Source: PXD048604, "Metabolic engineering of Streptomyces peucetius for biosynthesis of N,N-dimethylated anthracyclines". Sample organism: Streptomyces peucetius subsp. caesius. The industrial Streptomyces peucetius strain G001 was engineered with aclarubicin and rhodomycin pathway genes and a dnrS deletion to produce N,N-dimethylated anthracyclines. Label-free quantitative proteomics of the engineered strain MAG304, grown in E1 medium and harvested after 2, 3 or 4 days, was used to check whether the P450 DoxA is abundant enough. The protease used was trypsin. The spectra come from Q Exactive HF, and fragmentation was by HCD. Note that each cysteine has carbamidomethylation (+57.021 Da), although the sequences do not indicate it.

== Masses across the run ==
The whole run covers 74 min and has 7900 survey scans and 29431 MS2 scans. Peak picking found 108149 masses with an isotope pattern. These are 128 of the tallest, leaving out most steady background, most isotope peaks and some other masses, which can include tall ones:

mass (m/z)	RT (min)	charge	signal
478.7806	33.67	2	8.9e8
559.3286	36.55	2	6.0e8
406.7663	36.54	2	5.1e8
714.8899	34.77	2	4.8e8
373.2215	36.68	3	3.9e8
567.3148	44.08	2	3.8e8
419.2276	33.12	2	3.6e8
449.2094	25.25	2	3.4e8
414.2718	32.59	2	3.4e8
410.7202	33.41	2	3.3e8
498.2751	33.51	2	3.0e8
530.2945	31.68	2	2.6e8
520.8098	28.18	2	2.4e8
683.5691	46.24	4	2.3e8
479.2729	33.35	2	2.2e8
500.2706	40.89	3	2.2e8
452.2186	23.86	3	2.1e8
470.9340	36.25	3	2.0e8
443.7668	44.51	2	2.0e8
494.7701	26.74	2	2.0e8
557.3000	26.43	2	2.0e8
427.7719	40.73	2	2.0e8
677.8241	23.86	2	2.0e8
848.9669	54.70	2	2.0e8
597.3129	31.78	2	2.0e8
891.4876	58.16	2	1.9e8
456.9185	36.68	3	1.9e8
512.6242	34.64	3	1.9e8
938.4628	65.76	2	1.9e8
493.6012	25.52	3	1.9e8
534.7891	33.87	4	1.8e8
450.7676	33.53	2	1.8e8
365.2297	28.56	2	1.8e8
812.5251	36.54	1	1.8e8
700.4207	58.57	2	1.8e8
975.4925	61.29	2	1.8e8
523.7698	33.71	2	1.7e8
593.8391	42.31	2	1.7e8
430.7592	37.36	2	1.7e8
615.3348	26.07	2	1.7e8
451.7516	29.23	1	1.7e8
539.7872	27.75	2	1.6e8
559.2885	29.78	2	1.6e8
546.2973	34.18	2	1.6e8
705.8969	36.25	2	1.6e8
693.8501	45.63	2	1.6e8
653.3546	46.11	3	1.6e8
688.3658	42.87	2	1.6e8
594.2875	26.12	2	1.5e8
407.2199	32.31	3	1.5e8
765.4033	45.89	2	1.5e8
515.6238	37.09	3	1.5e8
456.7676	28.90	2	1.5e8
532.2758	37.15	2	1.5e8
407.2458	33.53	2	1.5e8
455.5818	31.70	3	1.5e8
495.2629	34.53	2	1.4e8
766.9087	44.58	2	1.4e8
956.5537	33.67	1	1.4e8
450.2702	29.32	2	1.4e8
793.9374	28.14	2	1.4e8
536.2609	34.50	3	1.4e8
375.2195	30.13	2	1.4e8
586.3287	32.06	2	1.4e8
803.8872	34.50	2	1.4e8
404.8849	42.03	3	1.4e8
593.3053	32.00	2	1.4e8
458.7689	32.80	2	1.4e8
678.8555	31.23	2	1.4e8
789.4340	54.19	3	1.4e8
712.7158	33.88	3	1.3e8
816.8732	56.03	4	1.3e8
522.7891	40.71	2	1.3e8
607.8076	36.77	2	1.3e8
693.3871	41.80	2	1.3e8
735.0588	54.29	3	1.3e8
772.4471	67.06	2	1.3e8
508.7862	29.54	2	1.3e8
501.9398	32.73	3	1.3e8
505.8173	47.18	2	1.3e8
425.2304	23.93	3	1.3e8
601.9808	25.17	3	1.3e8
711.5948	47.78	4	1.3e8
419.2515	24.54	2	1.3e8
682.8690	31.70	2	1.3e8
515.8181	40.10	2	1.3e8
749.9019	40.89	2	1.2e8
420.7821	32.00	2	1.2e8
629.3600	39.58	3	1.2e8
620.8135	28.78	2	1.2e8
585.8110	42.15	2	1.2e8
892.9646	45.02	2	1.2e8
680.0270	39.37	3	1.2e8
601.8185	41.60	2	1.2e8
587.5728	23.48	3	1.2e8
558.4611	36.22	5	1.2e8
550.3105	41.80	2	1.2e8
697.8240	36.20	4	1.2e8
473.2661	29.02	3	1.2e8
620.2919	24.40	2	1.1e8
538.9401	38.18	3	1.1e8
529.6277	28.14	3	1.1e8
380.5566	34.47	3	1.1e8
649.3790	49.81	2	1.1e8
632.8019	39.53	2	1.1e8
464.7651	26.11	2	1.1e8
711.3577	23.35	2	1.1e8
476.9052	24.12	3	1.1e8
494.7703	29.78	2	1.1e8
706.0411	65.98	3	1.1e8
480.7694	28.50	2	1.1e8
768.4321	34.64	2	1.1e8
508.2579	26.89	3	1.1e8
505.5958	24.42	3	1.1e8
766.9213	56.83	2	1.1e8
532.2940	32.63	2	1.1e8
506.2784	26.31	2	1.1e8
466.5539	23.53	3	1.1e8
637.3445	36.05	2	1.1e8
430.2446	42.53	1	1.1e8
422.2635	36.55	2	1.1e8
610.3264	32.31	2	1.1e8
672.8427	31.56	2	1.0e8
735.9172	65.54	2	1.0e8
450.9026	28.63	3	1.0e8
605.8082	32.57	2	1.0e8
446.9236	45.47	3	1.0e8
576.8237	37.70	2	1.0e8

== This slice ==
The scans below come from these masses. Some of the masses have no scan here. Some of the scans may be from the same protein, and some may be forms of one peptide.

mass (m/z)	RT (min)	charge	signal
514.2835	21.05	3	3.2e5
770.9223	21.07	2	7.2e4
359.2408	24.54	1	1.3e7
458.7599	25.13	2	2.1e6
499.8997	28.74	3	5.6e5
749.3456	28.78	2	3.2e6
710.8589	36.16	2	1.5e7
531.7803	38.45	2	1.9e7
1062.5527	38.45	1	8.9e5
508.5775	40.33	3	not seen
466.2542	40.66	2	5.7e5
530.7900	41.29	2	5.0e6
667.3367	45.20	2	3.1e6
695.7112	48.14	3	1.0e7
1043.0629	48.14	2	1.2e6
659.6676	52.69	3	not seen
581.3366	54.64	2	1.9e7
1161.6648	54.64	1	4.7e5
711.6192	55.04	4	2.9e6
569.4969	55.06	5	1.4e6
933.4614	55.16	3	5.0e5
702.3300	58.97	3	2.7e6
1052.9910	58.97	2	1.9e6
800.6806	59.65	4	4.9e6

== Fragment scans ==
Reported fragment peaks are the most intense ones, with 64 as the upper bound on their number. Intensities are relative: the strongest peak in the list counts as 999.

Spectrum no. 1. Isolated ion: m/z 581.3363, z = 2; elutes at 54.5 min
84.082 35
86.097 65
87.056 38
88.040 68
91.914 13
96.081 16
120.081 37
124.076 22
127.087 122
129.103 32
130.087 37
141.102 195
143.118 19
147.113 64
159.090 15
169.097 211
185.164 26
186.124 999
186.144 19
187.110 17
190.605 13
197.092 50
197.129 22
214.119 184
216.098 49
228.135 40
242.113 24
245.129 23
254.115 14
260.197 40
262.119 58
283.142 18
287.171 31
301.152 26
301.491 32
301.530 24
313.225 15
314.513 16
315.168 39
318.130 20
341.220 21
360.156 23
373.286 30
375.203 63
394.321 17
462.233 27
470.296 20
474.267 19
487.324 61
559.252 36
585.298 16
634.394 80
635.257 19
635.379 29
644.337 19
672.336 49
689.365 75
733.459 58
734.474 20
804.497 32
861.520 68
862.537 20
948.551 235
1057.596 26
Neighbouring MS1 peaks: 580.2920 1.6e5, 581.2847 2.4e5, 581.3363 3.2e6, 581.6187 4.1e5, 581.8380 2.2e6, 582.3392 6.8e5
Rank 1: NVSGAVFNLIK (prob. 0.99)
Fragment matches: immonium K-17 = 84.082, immonium L/I = 86.097, a1 = 87.056, immonium F = 120.081, y1-18 = 129.103, y1-17 = 130.087, y1 = 147.113, a2 = 186.124, b2-17 = 197.092, b2 = 214.119, int SGA = 216.098, int NL = 228.135, y2 = 260.197, int FN = 262.119, b3-18 = 283.142, b3 = 301.152, int VSGA = 315.168, int NLI = 341.220, int FNL = 375.203, y4-17 = 470.296, y4 = 487.324, y5 = 634.394, y6 = 733.459, y7 = 804.497, y8 = 861.520, y9 = 948.551

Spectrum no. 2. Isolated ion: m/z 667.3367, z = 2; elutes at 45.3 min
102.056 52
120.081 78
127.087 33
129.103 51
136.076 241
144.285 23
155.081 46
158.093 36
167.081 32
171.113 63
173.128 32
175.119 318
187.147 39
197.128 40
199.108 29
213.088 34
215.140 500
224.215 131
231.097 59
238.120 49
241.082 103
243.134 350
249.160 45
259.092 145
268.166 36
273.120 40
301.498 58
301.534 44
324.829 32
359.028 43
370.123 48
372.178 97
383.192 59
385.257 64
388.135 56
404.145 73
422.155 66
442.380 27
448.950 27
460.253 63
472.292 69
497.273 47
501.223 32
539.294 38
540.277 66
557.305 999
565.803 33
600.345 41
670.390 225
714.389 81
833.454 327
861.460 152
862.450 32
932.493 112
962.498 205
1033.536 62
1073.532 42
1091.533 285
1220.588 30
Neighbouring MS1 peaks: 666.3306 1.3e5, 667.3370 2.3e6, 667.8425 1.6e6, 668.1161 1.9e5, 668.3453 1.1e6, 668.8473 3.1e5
Rank 1: LEEEYLPGLDR (prob. 0.99)
Fragment matches: immonium E = 102.056, int PG-28 = 127.087, immonium Y = 136.076, int PG = 155.081, y1-17 = 158.093, int GL = 171.113, y1 = 175.119, a2 = 215.140, int EE-28 = 231.097, int EE-18 = 241.082, b2 = 243.134, int EE = 259.092, int LPG = 268.166, y2-17 = 273.120, int EEE-18 = 370.123, b3 = 372.178, int PGLD = 383.192, int EEE = 388.135, int EEY-18 = 404.145, int EEY = 422.155, y4 = 460.253, b4 = 501.223, y5-18 = 539.294, y5-17 = 540.277, y5 = 557.305, y6 = 670.390, y7 = 833.454, y8 = 962.498, y9-18 = 1073.532, y9 = 1091.533, y10 = 1220.588
Likely co-fragmented peptide: FGPTAFNQSPLR/2 at m/z 667.85, with y3 = 385.257, y4 = 472.292, y5 = 600.345, y6 = 714.389, y7 = 861.460, y8 = 932.493

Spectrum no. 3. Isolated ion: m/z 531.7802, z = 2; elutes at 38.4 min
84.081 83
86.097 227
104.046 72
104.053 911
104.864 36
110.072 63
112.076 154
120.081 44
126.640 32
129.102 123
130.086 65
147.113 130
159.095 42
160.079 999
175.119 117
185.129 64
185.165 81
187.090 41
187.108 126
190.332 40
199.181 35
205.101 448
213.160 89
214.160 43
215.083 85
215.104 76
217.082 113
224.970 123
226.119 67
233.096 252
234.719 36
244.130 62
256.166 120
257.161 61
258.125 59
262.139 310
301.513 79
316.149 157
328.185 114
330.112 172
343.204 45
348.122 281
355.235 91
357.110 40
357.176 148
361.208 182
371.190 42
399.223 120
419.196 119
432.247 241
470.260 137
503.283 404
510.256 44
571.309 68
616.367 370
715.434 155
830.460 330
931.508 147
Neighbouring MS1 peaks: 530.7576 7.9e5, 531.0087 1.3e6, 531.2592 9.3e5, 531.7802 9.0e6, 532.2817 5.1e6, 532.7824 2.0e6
Rank 1: MTDVIAAVDK (prob. 0.99)
Fragment matches: immonium K-17 = 84.081, immonium L/I = 86.097, immonium M = 104.053, y1-18 = 129.102, y1-17 = 130.086, y1 = 147.113, int IA = 185.129, int VI-28 = 185.165, int DV-28 = 187.108, a2 = 205.101, int VI = 213.160, b2-18 = 215.083, int DV = 215.104, int TD = 217.082, b2 = 233.096, y2-18 = 244.130, int IAA = 256.166, y2 = 262.139, int TDV = 316.149, int DVI = 328.185, b3-18 = 330.112, b3 = 348.122, int VIAA = 355.235, int AAVD = 357.176, y3 = 361.208, int DVIA = 399.223, y4 = 432.247, y5 = 503.283, y6 = 616.367, y7 = 715.434, y8 = 830.460, y9 = 931.508

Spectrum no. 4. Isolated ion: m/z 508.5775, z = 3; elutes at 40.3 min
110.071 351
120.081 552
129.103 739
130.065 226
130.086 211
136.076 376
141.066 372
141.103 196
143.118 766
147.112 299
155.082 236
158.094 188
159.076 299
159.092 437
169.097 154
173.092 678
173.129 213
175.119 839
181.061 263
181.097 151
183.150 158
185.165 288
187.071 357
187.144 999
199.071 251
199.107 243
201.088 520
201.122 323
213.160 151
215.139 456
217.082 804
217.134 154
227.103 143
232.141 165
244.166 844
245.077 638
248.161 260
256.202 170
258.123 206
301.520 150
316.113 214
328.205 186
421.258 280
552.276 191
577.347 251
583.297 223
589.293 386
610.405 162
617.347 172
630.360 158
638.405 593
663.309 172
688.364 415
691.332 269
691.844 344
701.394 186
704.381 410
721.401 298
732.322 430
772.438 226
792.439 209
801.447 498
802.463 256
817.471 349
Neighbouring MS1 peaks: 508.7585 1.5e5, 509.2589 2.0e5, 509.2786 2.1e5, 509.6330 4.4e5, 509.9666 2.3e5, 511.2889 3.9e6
Rank 1: WAIGVDSDQYNQK (prob. 0.90)
Fragment matches: y1-18 = 129.103, y1-17 = 130.086, immonium Y = 136.076, y1 = 147.112, immonium W = 159.092, b2 = 258.123, y4 = 552.276, y5-17 = 663.309

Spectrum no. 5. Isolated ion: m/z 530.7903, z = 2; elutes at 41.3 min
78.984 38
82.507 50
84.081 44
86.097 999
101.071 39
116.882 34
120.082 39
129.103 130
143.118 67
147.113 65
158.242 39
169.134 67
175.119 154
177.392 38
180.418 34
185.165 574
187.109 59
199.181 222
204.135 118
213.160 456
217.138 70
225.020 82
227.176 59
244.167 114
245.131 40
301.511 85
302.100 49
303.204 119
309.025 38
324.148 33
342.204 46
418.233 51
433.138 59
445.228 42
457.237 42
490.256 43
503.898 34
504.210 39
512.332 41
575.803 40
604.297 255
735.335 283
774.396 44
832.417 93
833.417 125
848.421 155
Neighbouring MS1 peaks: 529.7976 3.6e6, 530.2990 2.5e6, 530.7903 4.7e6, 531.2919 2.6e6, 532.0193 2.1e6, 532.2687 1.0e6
Rank 1: VLIMGEDVGK (prob. 0.99)
Fragment matches: immonium K-17 = 84.081, immonium L/I = 86.097, y1-18 = 129.103, y1 = 147.113, a2 = 185.165, y2-17 = 187.109, int LI-28 = 199.181, y2 = 204.135, b2 = 213.160, int IM-28 = 217.138, int LI = 227.176, int IM = 245.131, int GED = 302.100, y3 = 303.204, y4 = 418.233, int MGED = 433.138, y6 = 604.297, y7 = 735.335, y8 = 848.421

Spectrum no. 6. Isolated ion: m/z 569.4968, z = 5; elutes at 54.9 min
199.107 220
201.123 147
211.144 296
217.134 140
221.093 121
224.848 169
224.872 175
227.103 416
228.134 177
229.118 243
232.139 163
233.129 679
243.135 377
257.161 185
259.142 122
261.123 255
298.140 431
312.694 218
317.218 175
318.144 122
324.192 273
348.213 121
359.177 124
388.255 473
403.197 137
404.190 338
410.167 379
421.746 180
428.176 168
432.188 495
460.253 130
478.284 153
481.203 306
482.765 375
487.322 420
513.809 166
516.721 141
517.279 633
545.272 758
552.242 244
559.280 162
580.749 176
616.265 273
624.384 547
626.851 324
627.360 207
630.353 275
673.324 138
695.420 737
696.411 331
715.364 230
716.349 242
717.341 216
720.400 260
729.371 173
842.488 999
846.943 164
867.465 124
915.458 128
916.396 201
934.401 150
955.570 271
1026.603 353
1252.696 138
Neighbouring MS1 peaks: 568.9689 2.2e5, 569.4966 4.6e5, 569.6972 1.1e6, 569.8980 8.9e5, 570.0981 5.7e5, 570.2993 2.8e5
Rank 1: IPYGGGIGAVEHHSESPEALFAHVAGLK (prob. 0.99)
Fragment matches: int PE-28 = 199.107, int VE-28 = 201.123, b2 = 211.144, int YG = 221.093, int PE = 227.103, int GGI = 228.134, int VE = 229.118, int PY-28 = 233.129, int PY = 261.123, int PEA = 298.140, y6^2 = 312.694, y3 = 317.218, int PYG = 318.144, y7^2 = 348.213, y4 = 388.255, y8^2 = 421.746, int PYGGG = 432.188, y9^2 = 478.284, y5 = 487.322, y10^2 = 513.809, a6 = 517.279, b6 = 545.272, y6 = 624.384, y12^2 = 626.851, y7 = 695.420, y21^3 = 729.371, y8 = 842.488, y16^2 = 846.943, b10-18 = 867.465, y17^2 = 915.458, y9 = 955.570, y10 = 1026.603, y12 = 1252.696

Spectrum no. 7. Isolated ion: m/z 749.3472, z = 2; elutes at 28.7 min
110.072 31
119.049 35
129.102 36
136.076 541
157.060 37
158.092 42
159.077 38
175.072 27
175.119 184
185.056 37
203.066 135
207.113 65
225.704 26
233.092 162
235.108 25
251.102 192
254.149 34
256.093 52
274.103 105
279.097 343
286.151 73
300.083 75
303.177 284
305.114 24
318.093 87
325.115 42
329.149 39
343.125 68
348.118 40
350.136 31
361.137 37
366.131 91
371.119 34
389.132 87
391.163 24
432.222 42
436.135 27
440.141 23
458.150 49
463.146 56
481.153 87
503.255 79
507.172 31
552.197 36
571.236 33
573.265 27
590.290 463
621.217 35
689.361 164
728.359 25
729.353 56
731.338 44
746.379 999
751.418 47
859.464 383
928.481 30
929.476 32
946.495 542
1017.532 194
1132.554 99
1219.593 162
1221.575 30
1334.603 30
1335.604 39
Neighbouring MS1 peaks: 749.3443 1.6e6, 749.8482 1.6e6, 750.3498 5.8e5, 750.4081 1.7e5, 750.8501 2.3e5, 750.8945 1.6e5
Rank 1: YDSDASLGVSAEQR (prob. 0.99)
Fragment matches: immonium Y = 136.076, y1-17 = 158.092, int AS = 159.077, int DS-28 = 175.072, y1 = 175.119, int DS-18 = 185.056, int DS = 203.066, a2 = 251.102, int SDA-18 = 256.093, int SDA = 274.103, b2 = 279.097, y2-17 = 286.151, int DSD-18 = 300.083, y2 = 303.177, int DSD = 318.093, b3-18 = 348.118, int SDAS = 361.137, b3 = 366.131, int DSDA = 389.132, y3 = 432.222, b4-18 = 463.146, b4 = 481.153, y4 = 503.255, b5 = 552.197, y5-17 = 573.265, y5 = 590.290, b6-18 = 621.217, y6 = 689.361, y7-17 = 729.353, y7 = 746.379, y8 = 859.464, y9-18 = 928.481, y9-17 = 929.476, y9 = 946.495, y10 = 1017.532, y11 = 1132.554, y12 = 1219.593

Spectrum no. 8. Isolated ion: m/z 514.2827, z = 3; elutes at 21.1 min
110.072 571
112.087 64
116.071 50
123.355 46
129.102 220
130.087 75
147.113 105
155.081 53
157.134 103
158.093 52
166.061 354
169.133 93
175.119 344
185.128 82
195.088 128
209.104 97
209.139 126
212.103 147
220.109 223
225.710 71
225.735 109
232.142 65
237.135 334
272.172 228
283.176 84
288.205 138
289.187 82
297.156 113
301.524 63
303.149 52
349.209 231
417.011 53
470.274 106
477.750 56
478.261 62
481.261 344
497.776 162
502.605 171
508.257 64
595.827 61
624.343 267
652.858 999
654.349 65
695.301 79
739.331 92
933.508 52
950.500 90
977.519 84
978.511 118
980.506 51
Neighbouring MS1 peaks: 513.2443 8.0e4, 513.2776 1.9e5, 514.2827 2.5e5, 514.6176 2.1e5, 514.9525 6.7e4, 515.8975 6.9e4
Rank 1: VHGGPVPAEARPTPR (prob. 0.99)
Fragment matches: immonium H = 110.072, immonium R-17 = 112.087, int GP = 155.081, y1-17 = 158.093, y1 = 175.119, int HG = 195.088, a2 = 209.139, int GGP = 212.103, b2 = 237.135, y2 = 272.172, y6^2 = 349.209, y4 = 470.274, y14^3 = 481.261, y9^2 = 497.776, y12^2 = 624.343, y13^2 = 652.858, y9-17 = 977.519

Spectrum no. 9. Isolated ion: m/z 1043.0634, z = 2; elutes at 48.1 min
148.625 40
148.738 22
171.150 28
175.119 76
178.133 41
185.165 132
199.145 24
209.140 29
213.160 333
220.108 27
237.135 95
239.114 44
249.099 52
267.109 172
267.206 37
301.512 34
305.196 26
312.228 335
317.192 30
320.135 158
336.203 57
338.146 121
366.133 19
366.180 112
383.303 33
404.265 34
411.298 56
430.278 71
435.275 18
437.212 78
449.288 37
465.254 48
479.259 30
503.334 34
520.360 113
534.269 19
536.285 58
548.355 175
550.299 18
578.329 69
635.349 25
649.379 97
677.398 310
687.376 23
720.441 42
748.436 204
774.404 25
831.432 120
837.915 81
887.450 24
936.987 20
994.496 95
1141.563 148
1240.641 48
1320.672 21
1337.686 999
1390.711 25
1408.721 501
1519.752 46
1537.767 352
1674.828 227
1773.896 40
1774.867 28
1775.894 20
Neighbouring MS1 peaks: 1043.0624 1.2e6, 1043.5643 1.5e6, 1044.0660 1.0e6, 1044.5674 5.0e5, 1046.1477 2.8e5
Rank 1: LVVVHEAPVFYGSGAEIAAR (prob. 0.99)
Fragment matches: int VV-28 = 171.150, y1 = 175.119, a2 = 185.165, int VV = 199.145, int VH-28 = 209.140, b2 = 213.160, int VH = 237.135, int HE-28 = 239.114, int HE-18 = 249.099, int HE = 267.109, b3 = 312.228, y3 = 317.192, int HEA-18 = 320.135, int VVH = 336.203, int HEA = 338.146, int VHE = 366.180, a4 = 383.303, b4 = 411.298, y4 = 430.278, int VVVH = 435.275, int VHEA = 437.212, a5 = 520.360, b5 = 548.355, b6 = 677.398, y7 = 687.376, a7 = 720.441, b7 = 748.436, y8 = 774.404, y9 = 831.432, y16^2 = 837.915, y17^2 = 887.450, y18^2 = 936.987, y10 = 994.496, y11 = 1141.563, y12 = 1240.641, y13 = 1337.686, y14-18 = 1390.711, y14 = 1408.721, y15-18 = 1519.752, y15 = 1537.767, y16 = 1674.828, y17 = 1773.896

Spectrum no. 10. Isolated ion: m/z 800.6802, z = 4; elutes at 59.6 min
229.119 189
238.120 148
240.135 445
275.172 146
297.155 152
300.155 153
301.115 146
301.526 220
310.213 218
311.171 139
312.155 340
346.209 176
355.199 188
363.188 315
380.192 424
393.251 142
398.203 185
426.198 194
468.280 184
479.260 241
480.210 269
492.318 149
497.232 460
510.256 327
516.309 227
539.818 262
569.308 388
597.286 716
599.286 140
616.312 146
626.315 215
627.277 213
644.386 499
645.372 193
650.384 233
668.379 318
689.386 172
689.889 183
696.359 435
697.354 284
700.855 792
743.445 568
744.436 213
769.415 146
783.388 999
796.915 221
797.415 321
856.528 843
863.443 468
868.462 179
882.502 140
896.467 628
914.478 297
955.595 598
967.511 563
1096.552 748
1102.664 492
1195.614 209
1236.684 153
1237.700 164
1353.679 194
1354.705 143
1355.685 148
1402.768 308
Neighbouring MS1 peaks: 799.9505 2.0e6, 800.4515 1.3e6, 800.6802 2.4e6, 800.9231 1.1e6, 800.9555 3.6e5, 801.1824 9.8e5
Rank 1: unknown
Part of the spectrum fits: PVDNAFVIVGAGLAGAK/2 at m/z 799.95, with y3 = 275.172, b3 = 312.155, y4 = 346.209, b4 = 426.198, b5 = 497.232, y9 = 743.445, y10 = 856.528, y11 = 955.595, y12 = 1102.664, y15 = 1402.768

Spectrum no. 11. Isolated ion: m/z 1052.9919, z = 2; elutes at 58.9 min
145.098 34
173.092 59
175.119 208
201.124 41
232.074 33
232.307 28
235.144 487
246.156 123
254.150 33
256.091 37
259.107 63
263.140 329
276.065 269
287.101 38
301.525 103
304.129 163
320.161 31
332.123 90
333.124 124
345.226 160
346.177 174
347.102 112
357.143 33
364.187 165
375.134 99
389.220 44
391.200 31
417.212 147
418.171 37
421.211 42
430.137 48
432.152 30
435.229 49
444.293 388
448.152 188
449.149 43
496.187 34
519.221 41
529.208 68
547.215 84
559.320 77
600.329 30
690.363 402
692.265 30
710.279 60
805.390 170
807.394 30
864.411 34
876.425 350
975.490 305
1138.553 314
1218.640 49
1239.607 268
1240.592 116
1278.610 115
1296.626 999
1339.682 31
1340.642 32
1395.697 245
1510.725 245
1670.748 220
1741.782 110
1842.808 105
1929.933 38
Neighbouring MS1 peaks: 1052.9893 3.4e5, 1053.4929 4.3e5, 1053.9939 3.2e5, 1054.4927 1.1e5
Rank 1: YVTACDVGTYVADMDVVAR (prob. 0.99)
Fragment matches: int TA-28 = 145.098, int TA = 173.092, y1 = 175.119, int VT = 201.124, int AC = 232.074, a2 = 235.144, y2 = 246.156, b2 = 263.140, int CD = 276.065, int TAC = 333.124, y3 = 345.226, b3-18 = 346.177, int ACD = 347.102, b3 = 364.187, int CDV = 375.134, b4-18 = 417.212, int VGTY = 421.211, int CDVG = 432.152, b4 = 435.229, y4 = 444.293, int TACD = 448.152, y5 = 559.320, y6 = 690.363, b6-18 = 692.265, b6 = 710.279, y7 = 805.390, y8 = 876.425, y9 = 975.490, y10 = 1138.553, y11 = 1239.607, y12-18 = 1278.610, y12 = 1296.626, y13 = 1395.697, y14 = 1510.725, y15 = 1670.748, y16 = 1741.782

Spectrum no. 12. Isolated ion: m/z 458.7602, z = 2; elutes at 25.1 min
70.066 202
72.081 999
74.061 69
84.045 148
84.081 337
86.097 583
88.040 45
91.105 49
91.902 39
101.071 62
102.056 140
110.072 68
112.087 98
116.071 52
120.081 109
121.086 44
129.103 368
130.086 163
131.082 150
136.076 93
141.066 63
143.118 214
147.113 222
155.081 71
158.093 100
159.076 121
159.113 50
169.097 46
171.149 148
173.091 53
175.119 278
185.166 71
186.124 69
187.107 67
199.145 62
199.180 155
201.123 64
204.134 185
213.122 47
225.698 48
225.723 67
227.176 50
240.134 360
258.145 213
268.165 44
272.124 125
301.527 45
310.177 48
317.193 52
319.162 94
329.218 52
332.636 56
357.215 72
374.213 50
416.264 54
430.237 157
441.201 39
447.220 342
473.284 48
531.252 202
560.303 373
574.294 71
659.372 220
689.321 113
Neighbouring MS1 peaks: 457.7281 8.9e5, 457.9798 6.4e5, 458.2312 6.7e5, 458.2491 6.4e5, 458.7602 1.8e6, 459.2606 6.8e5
Rank 1: ASVVIGADGK (prob. 0.99)
Fragment matches: immonium V = 72.081, immonium K-17 = 84.081, immonium L/I = 86.097, immonium D = 88.040, y1-18 = 129.103, y1-17 = 130.086, a2 = 131.082, b2-18 = 141.066, y1 = 147.113, b2 = 159.076, int VV-28 = 171.149, y2-18 = 186.124, y2-17 = 187.107, int VV = 199.145, y2 = 204.134, b3-18 = 240.134, b3 = 258.145, y3 = 319.162, a4 = 329.218, b4 = 357.215, y5 = 447.220, y6 = 560.303, y7 = 659.372

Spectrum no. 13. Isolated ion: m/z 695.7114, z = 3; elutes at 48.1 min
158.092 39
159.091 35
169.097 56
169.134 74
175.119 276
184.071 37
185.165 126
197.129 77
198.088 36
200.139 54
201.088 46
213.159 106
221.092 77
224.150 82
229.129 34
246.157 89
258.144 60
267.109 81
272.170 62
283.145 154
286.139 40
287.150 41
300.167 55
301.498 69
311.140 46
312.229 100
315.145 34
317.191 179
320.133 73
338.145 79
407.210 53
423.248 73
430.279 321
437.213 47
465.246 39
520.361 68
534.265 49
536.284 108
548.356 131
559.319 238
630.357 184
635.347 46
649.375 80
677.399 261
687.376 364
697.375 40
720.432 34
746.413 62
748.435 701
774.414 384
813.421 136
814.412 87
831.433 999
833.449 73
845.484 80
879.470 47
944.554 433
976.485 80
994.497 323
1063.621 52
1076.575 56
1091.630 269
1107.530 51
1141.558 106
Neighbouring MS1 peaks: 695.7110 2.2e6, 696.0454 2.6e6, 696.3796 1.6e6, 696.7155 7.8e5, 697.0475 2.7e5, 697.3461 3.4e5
Same neutral mass as scan 9, at another charge and at about the same time. The peaks in common include scan 9's y1, y3, y4, y7, y8, y9, y10 and y11.
Rank 1: LVVVHEAPVFYGSGAEIAAR (prob. 0.99)
Fragment matches: y1-17 = 158.092, int AP = 169.097, int PV-28 = 169.134, y1 = 175.119, a2 = 185.165, int PV = 197.129, int EA = 201.088, b2 = 213.159, int YG = 221.092, y2-17 = 229.129, y2 = 246.157, int HE = 267.109, int FY-28 = 283.145, y3-17 = 300.167, int FY = 311.140, b3 = 312.229, y3 = 317.191, int HEA-18 = 320.133, int HEA = 338.145, y9-18^2 = 407.210, b8^2 = 423.248, y4 = 430.279, int VHEA = 437.213, int VVHE = 465.246, a5 = 520.361, b5 = 548.356, y5 = 559.319, y6 = 630.357, b6 = 677.399, y7 = 687.376, b7 = 748.435, y8 = 774.414, y9-18 = 813.421, y9-17 = 814.412, y9 = 831.433, b8 = 845.484, b9 = 944.554, y10-18 = 976.485, y10 = 994.497, b10 = 1091.630, y11 = 1141.558

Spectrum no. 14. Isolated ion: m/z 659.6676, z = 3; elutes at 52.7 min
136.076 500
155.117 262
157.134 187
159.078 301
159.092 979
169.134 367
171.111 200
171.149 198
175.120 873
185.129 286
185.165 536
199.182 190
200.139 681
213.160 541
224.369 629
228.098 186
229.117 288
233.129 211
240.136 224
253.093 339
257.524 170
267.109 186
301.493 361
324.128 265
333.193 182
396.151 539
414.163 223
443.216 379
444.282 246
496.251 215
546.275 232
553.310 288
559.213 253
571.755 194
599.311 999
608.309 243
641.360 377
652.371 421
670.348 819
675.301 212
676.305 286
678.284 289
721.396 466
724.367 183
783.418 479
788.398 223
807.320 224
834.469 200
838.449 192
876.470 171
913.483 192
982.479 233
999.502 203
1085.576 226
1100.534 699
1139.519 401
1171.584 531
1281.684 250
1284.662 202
Rank 1: QGSGTYVLATSELAGVMHR (prob. 0.99)
Fragment matches: immonium Y = 136.076, y1 = 175.120, b5-17 = 414.163, y3 = 443.216, y5 = 599.311, y6 = 670.348, b7-18 = 675.301, b7-17 = 676.305, y7 = 783.418, b8-18 = 788.398, y9-17 = 982.479, y9 = 999.502, y10 = 1100.534, y11 = 1171.584, y12 = 1284.662

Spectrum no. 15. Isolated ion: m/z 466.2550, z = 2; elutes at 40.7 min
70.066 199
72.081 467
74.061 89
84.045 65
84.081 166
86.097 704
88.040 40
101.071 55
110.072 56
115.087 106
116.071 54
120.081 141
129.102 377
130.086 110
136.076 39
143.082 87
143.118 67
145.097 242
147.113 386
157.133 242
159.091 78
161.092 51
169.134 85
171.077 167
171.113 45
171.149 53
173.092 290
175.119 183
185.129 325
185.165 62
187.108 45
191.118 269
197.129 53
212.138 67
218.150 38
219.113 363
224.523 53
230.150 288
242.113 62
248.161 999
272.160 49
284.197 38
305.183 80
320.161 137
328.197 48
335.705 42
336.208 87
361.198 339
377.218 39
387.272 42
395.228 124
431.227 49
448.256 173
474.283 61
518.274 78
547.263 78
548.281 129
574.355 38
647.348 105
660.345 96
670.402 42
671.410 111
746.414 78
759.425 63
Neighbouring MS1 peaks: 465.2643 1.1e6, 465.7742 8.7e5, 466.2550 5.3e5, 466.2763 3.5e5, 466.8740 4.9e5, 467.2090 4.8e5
Rank 1: TAVLADWR (prob. 0.80); TAVLDAWR (prob. 0.20)
Fragment matches (top candidate): immonium V = 72.081, a1 = 74.061, immonium L/I = 86.097, immonium D = 88.040, a2 = 145.097, immonium W = 159.091, b2 = 173.092, y1 = 175.119, b3 = 272.160, y2 = 361.198, y4 = 547.263, y5 = 660.345
Likely co-fragmented peptide: IAVVGWSAK/2 at m/z 465.78, with y1 = 147.113, b2 = 185.129, y2 = 218.150, b3 = 284.197, y3 = 305.183, y5 = 548.281, y6 = 647.348, y7 = 746.414

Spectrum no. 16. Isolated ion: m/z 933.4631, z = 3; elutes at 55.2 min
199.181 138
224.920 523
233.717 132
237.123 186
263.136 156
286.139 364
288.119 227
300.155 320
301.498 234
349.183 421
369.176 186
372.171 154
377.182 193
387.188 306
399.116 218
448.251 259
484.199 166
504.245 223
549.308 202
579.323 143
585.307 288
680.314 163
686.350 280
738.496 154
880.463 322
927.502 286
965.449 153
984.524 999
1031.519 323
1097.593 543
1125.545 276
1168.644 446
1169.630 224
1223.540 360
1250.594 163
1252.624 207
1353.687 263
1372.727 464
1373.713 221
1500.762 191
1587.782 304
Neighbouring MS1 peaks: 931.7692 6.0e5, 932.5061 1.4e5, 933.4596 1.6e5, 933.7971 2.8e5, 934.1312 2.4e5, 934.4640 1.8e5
Rank 1: VADTYSTGSDLTSQGFALGGALTHVSSR (prob. 0.90)
Fragment matches: b3 = 286.139, int ADT = 288.119, y3 = 349.183, b4-18 = 369.176, b4 = 387.188, y4 = 448.251, y11^2 = 549.308, y5 = 585.307, y6 = 686.350, y9 = 927.502, y10 = 984.524, y11 = 1097.593, y12 = 1168.644, y14 = 1372.727, y15 = 1500.762

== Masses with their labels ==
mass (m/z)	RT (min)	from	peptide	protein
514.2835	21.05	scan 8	VHGGPVPAEARPTPR	-
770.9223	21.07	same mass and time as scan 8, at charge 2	VHGGPVPAEARPTPR	-
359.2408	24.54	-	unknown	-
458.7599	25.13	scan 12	ASVVIGADGK	-
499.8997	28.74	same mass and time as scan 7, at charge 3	YDSDASLGVSAEQR	-
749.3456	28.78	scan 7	YDSDASLGVSAEQR	-
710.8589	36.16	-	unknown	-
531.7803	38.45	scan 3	MTDVIAAVDK	BMP family ABC transporter substrate-binding protein (A0ABY6IAH3)
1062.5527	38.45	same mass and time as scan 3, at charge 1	MTDVIAAVDK	BMP family ABC transporter substrate-binding protein (A0ABY6IAH3)
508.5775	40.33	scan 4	WAIGVDSDQYNQK	BMP family ABC transporter substrate-binding protein (A0ABY6IAH3)
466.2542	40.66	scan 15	TAVLADWR (uncertain)	-
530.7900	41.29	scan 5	VLIMGEDVGK	3-methyl-2-oxobutanoate dehydrogenase (2-methylpropanoyl-transferring) (A0ABY6I8M9)
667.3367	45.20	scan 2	LEEEYLPGLDR	3-methyl-2-oxobutanoate dehydrogenase (2-methylpropanoyl-transferring) (A0ABY6I8M9)
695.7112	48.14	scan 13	LVVVHEAPVFYGSGAEIAAR	3-methyl-2-oxobutanoate dehydrogenase (2-methylpropanoyl-transferring) (A0ABY6I8M9)
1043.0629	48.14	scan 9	LVVVHEAPVFYGSGAEIAAR	3-methyl-2-oxobutanoate dehydrogenase (2-methylpropanoyl-transferring) (A0ABY6I8M9)
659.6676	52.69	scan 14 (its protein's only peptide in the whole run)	QGSGTYVLATSELAGVMHR	FadR family transcriptional regulator (A0ABY6I5Y1) (rests on one peptide)
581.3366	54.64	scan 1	NVSGAVFNLIK	BMP family ABC transporter substrate-binding protein (A0ABY6IAH3)
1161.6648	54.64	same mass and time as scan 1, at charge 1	NVSGAVFNLIK	BMP family ABC transporter substrate-binding protein (A0ABY6IAH3)
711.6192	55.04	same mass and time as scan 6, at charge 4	IPYGGGIGAVEHHSESPEALFAHVAGLK	3-methyl-2-oxobutanoate dehydrogenase (2-methylpropanoyl-transferring) (A0ABY6I8M9)
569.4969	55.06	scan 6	IPYGGGIGAVEHHSESPEALFAHVAGLK	3-methyl-2-oxobutanoate dehydrogenase (2-methylpropanoyl-transferring) (A0ABY6I8M9)
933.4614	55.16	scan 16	VADTYSTGSDLTSQGFALGGALTHVSSR	-
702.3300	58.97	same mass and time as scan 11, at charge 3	YVTACDVGTYVADMDVVAR	-
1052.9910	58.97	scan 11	YVTACDVGTYVADMDVVAR	-
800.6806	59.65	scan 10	unknown	-

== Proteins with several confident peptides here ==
- Scans 1, 3 and 4: 3 peptides of BMP family ABC transporter substrate-binding protein (OGH68_22815, A0ABY6IAH3). These scans cover residues 254-266, 282-292 and 325-334 of its 350 residues.
- Scans 2, 5, 6, 9 and 13: 4 peptides of 3-methyl-2-oxobutanoate dehydrogenase (2-methylpropanoyl-transferring) (OGH68_18970, A0ABY6I8M9). These scans cover residues 26-35, 119-146, 258-277 and 305-315 of its 326 residues.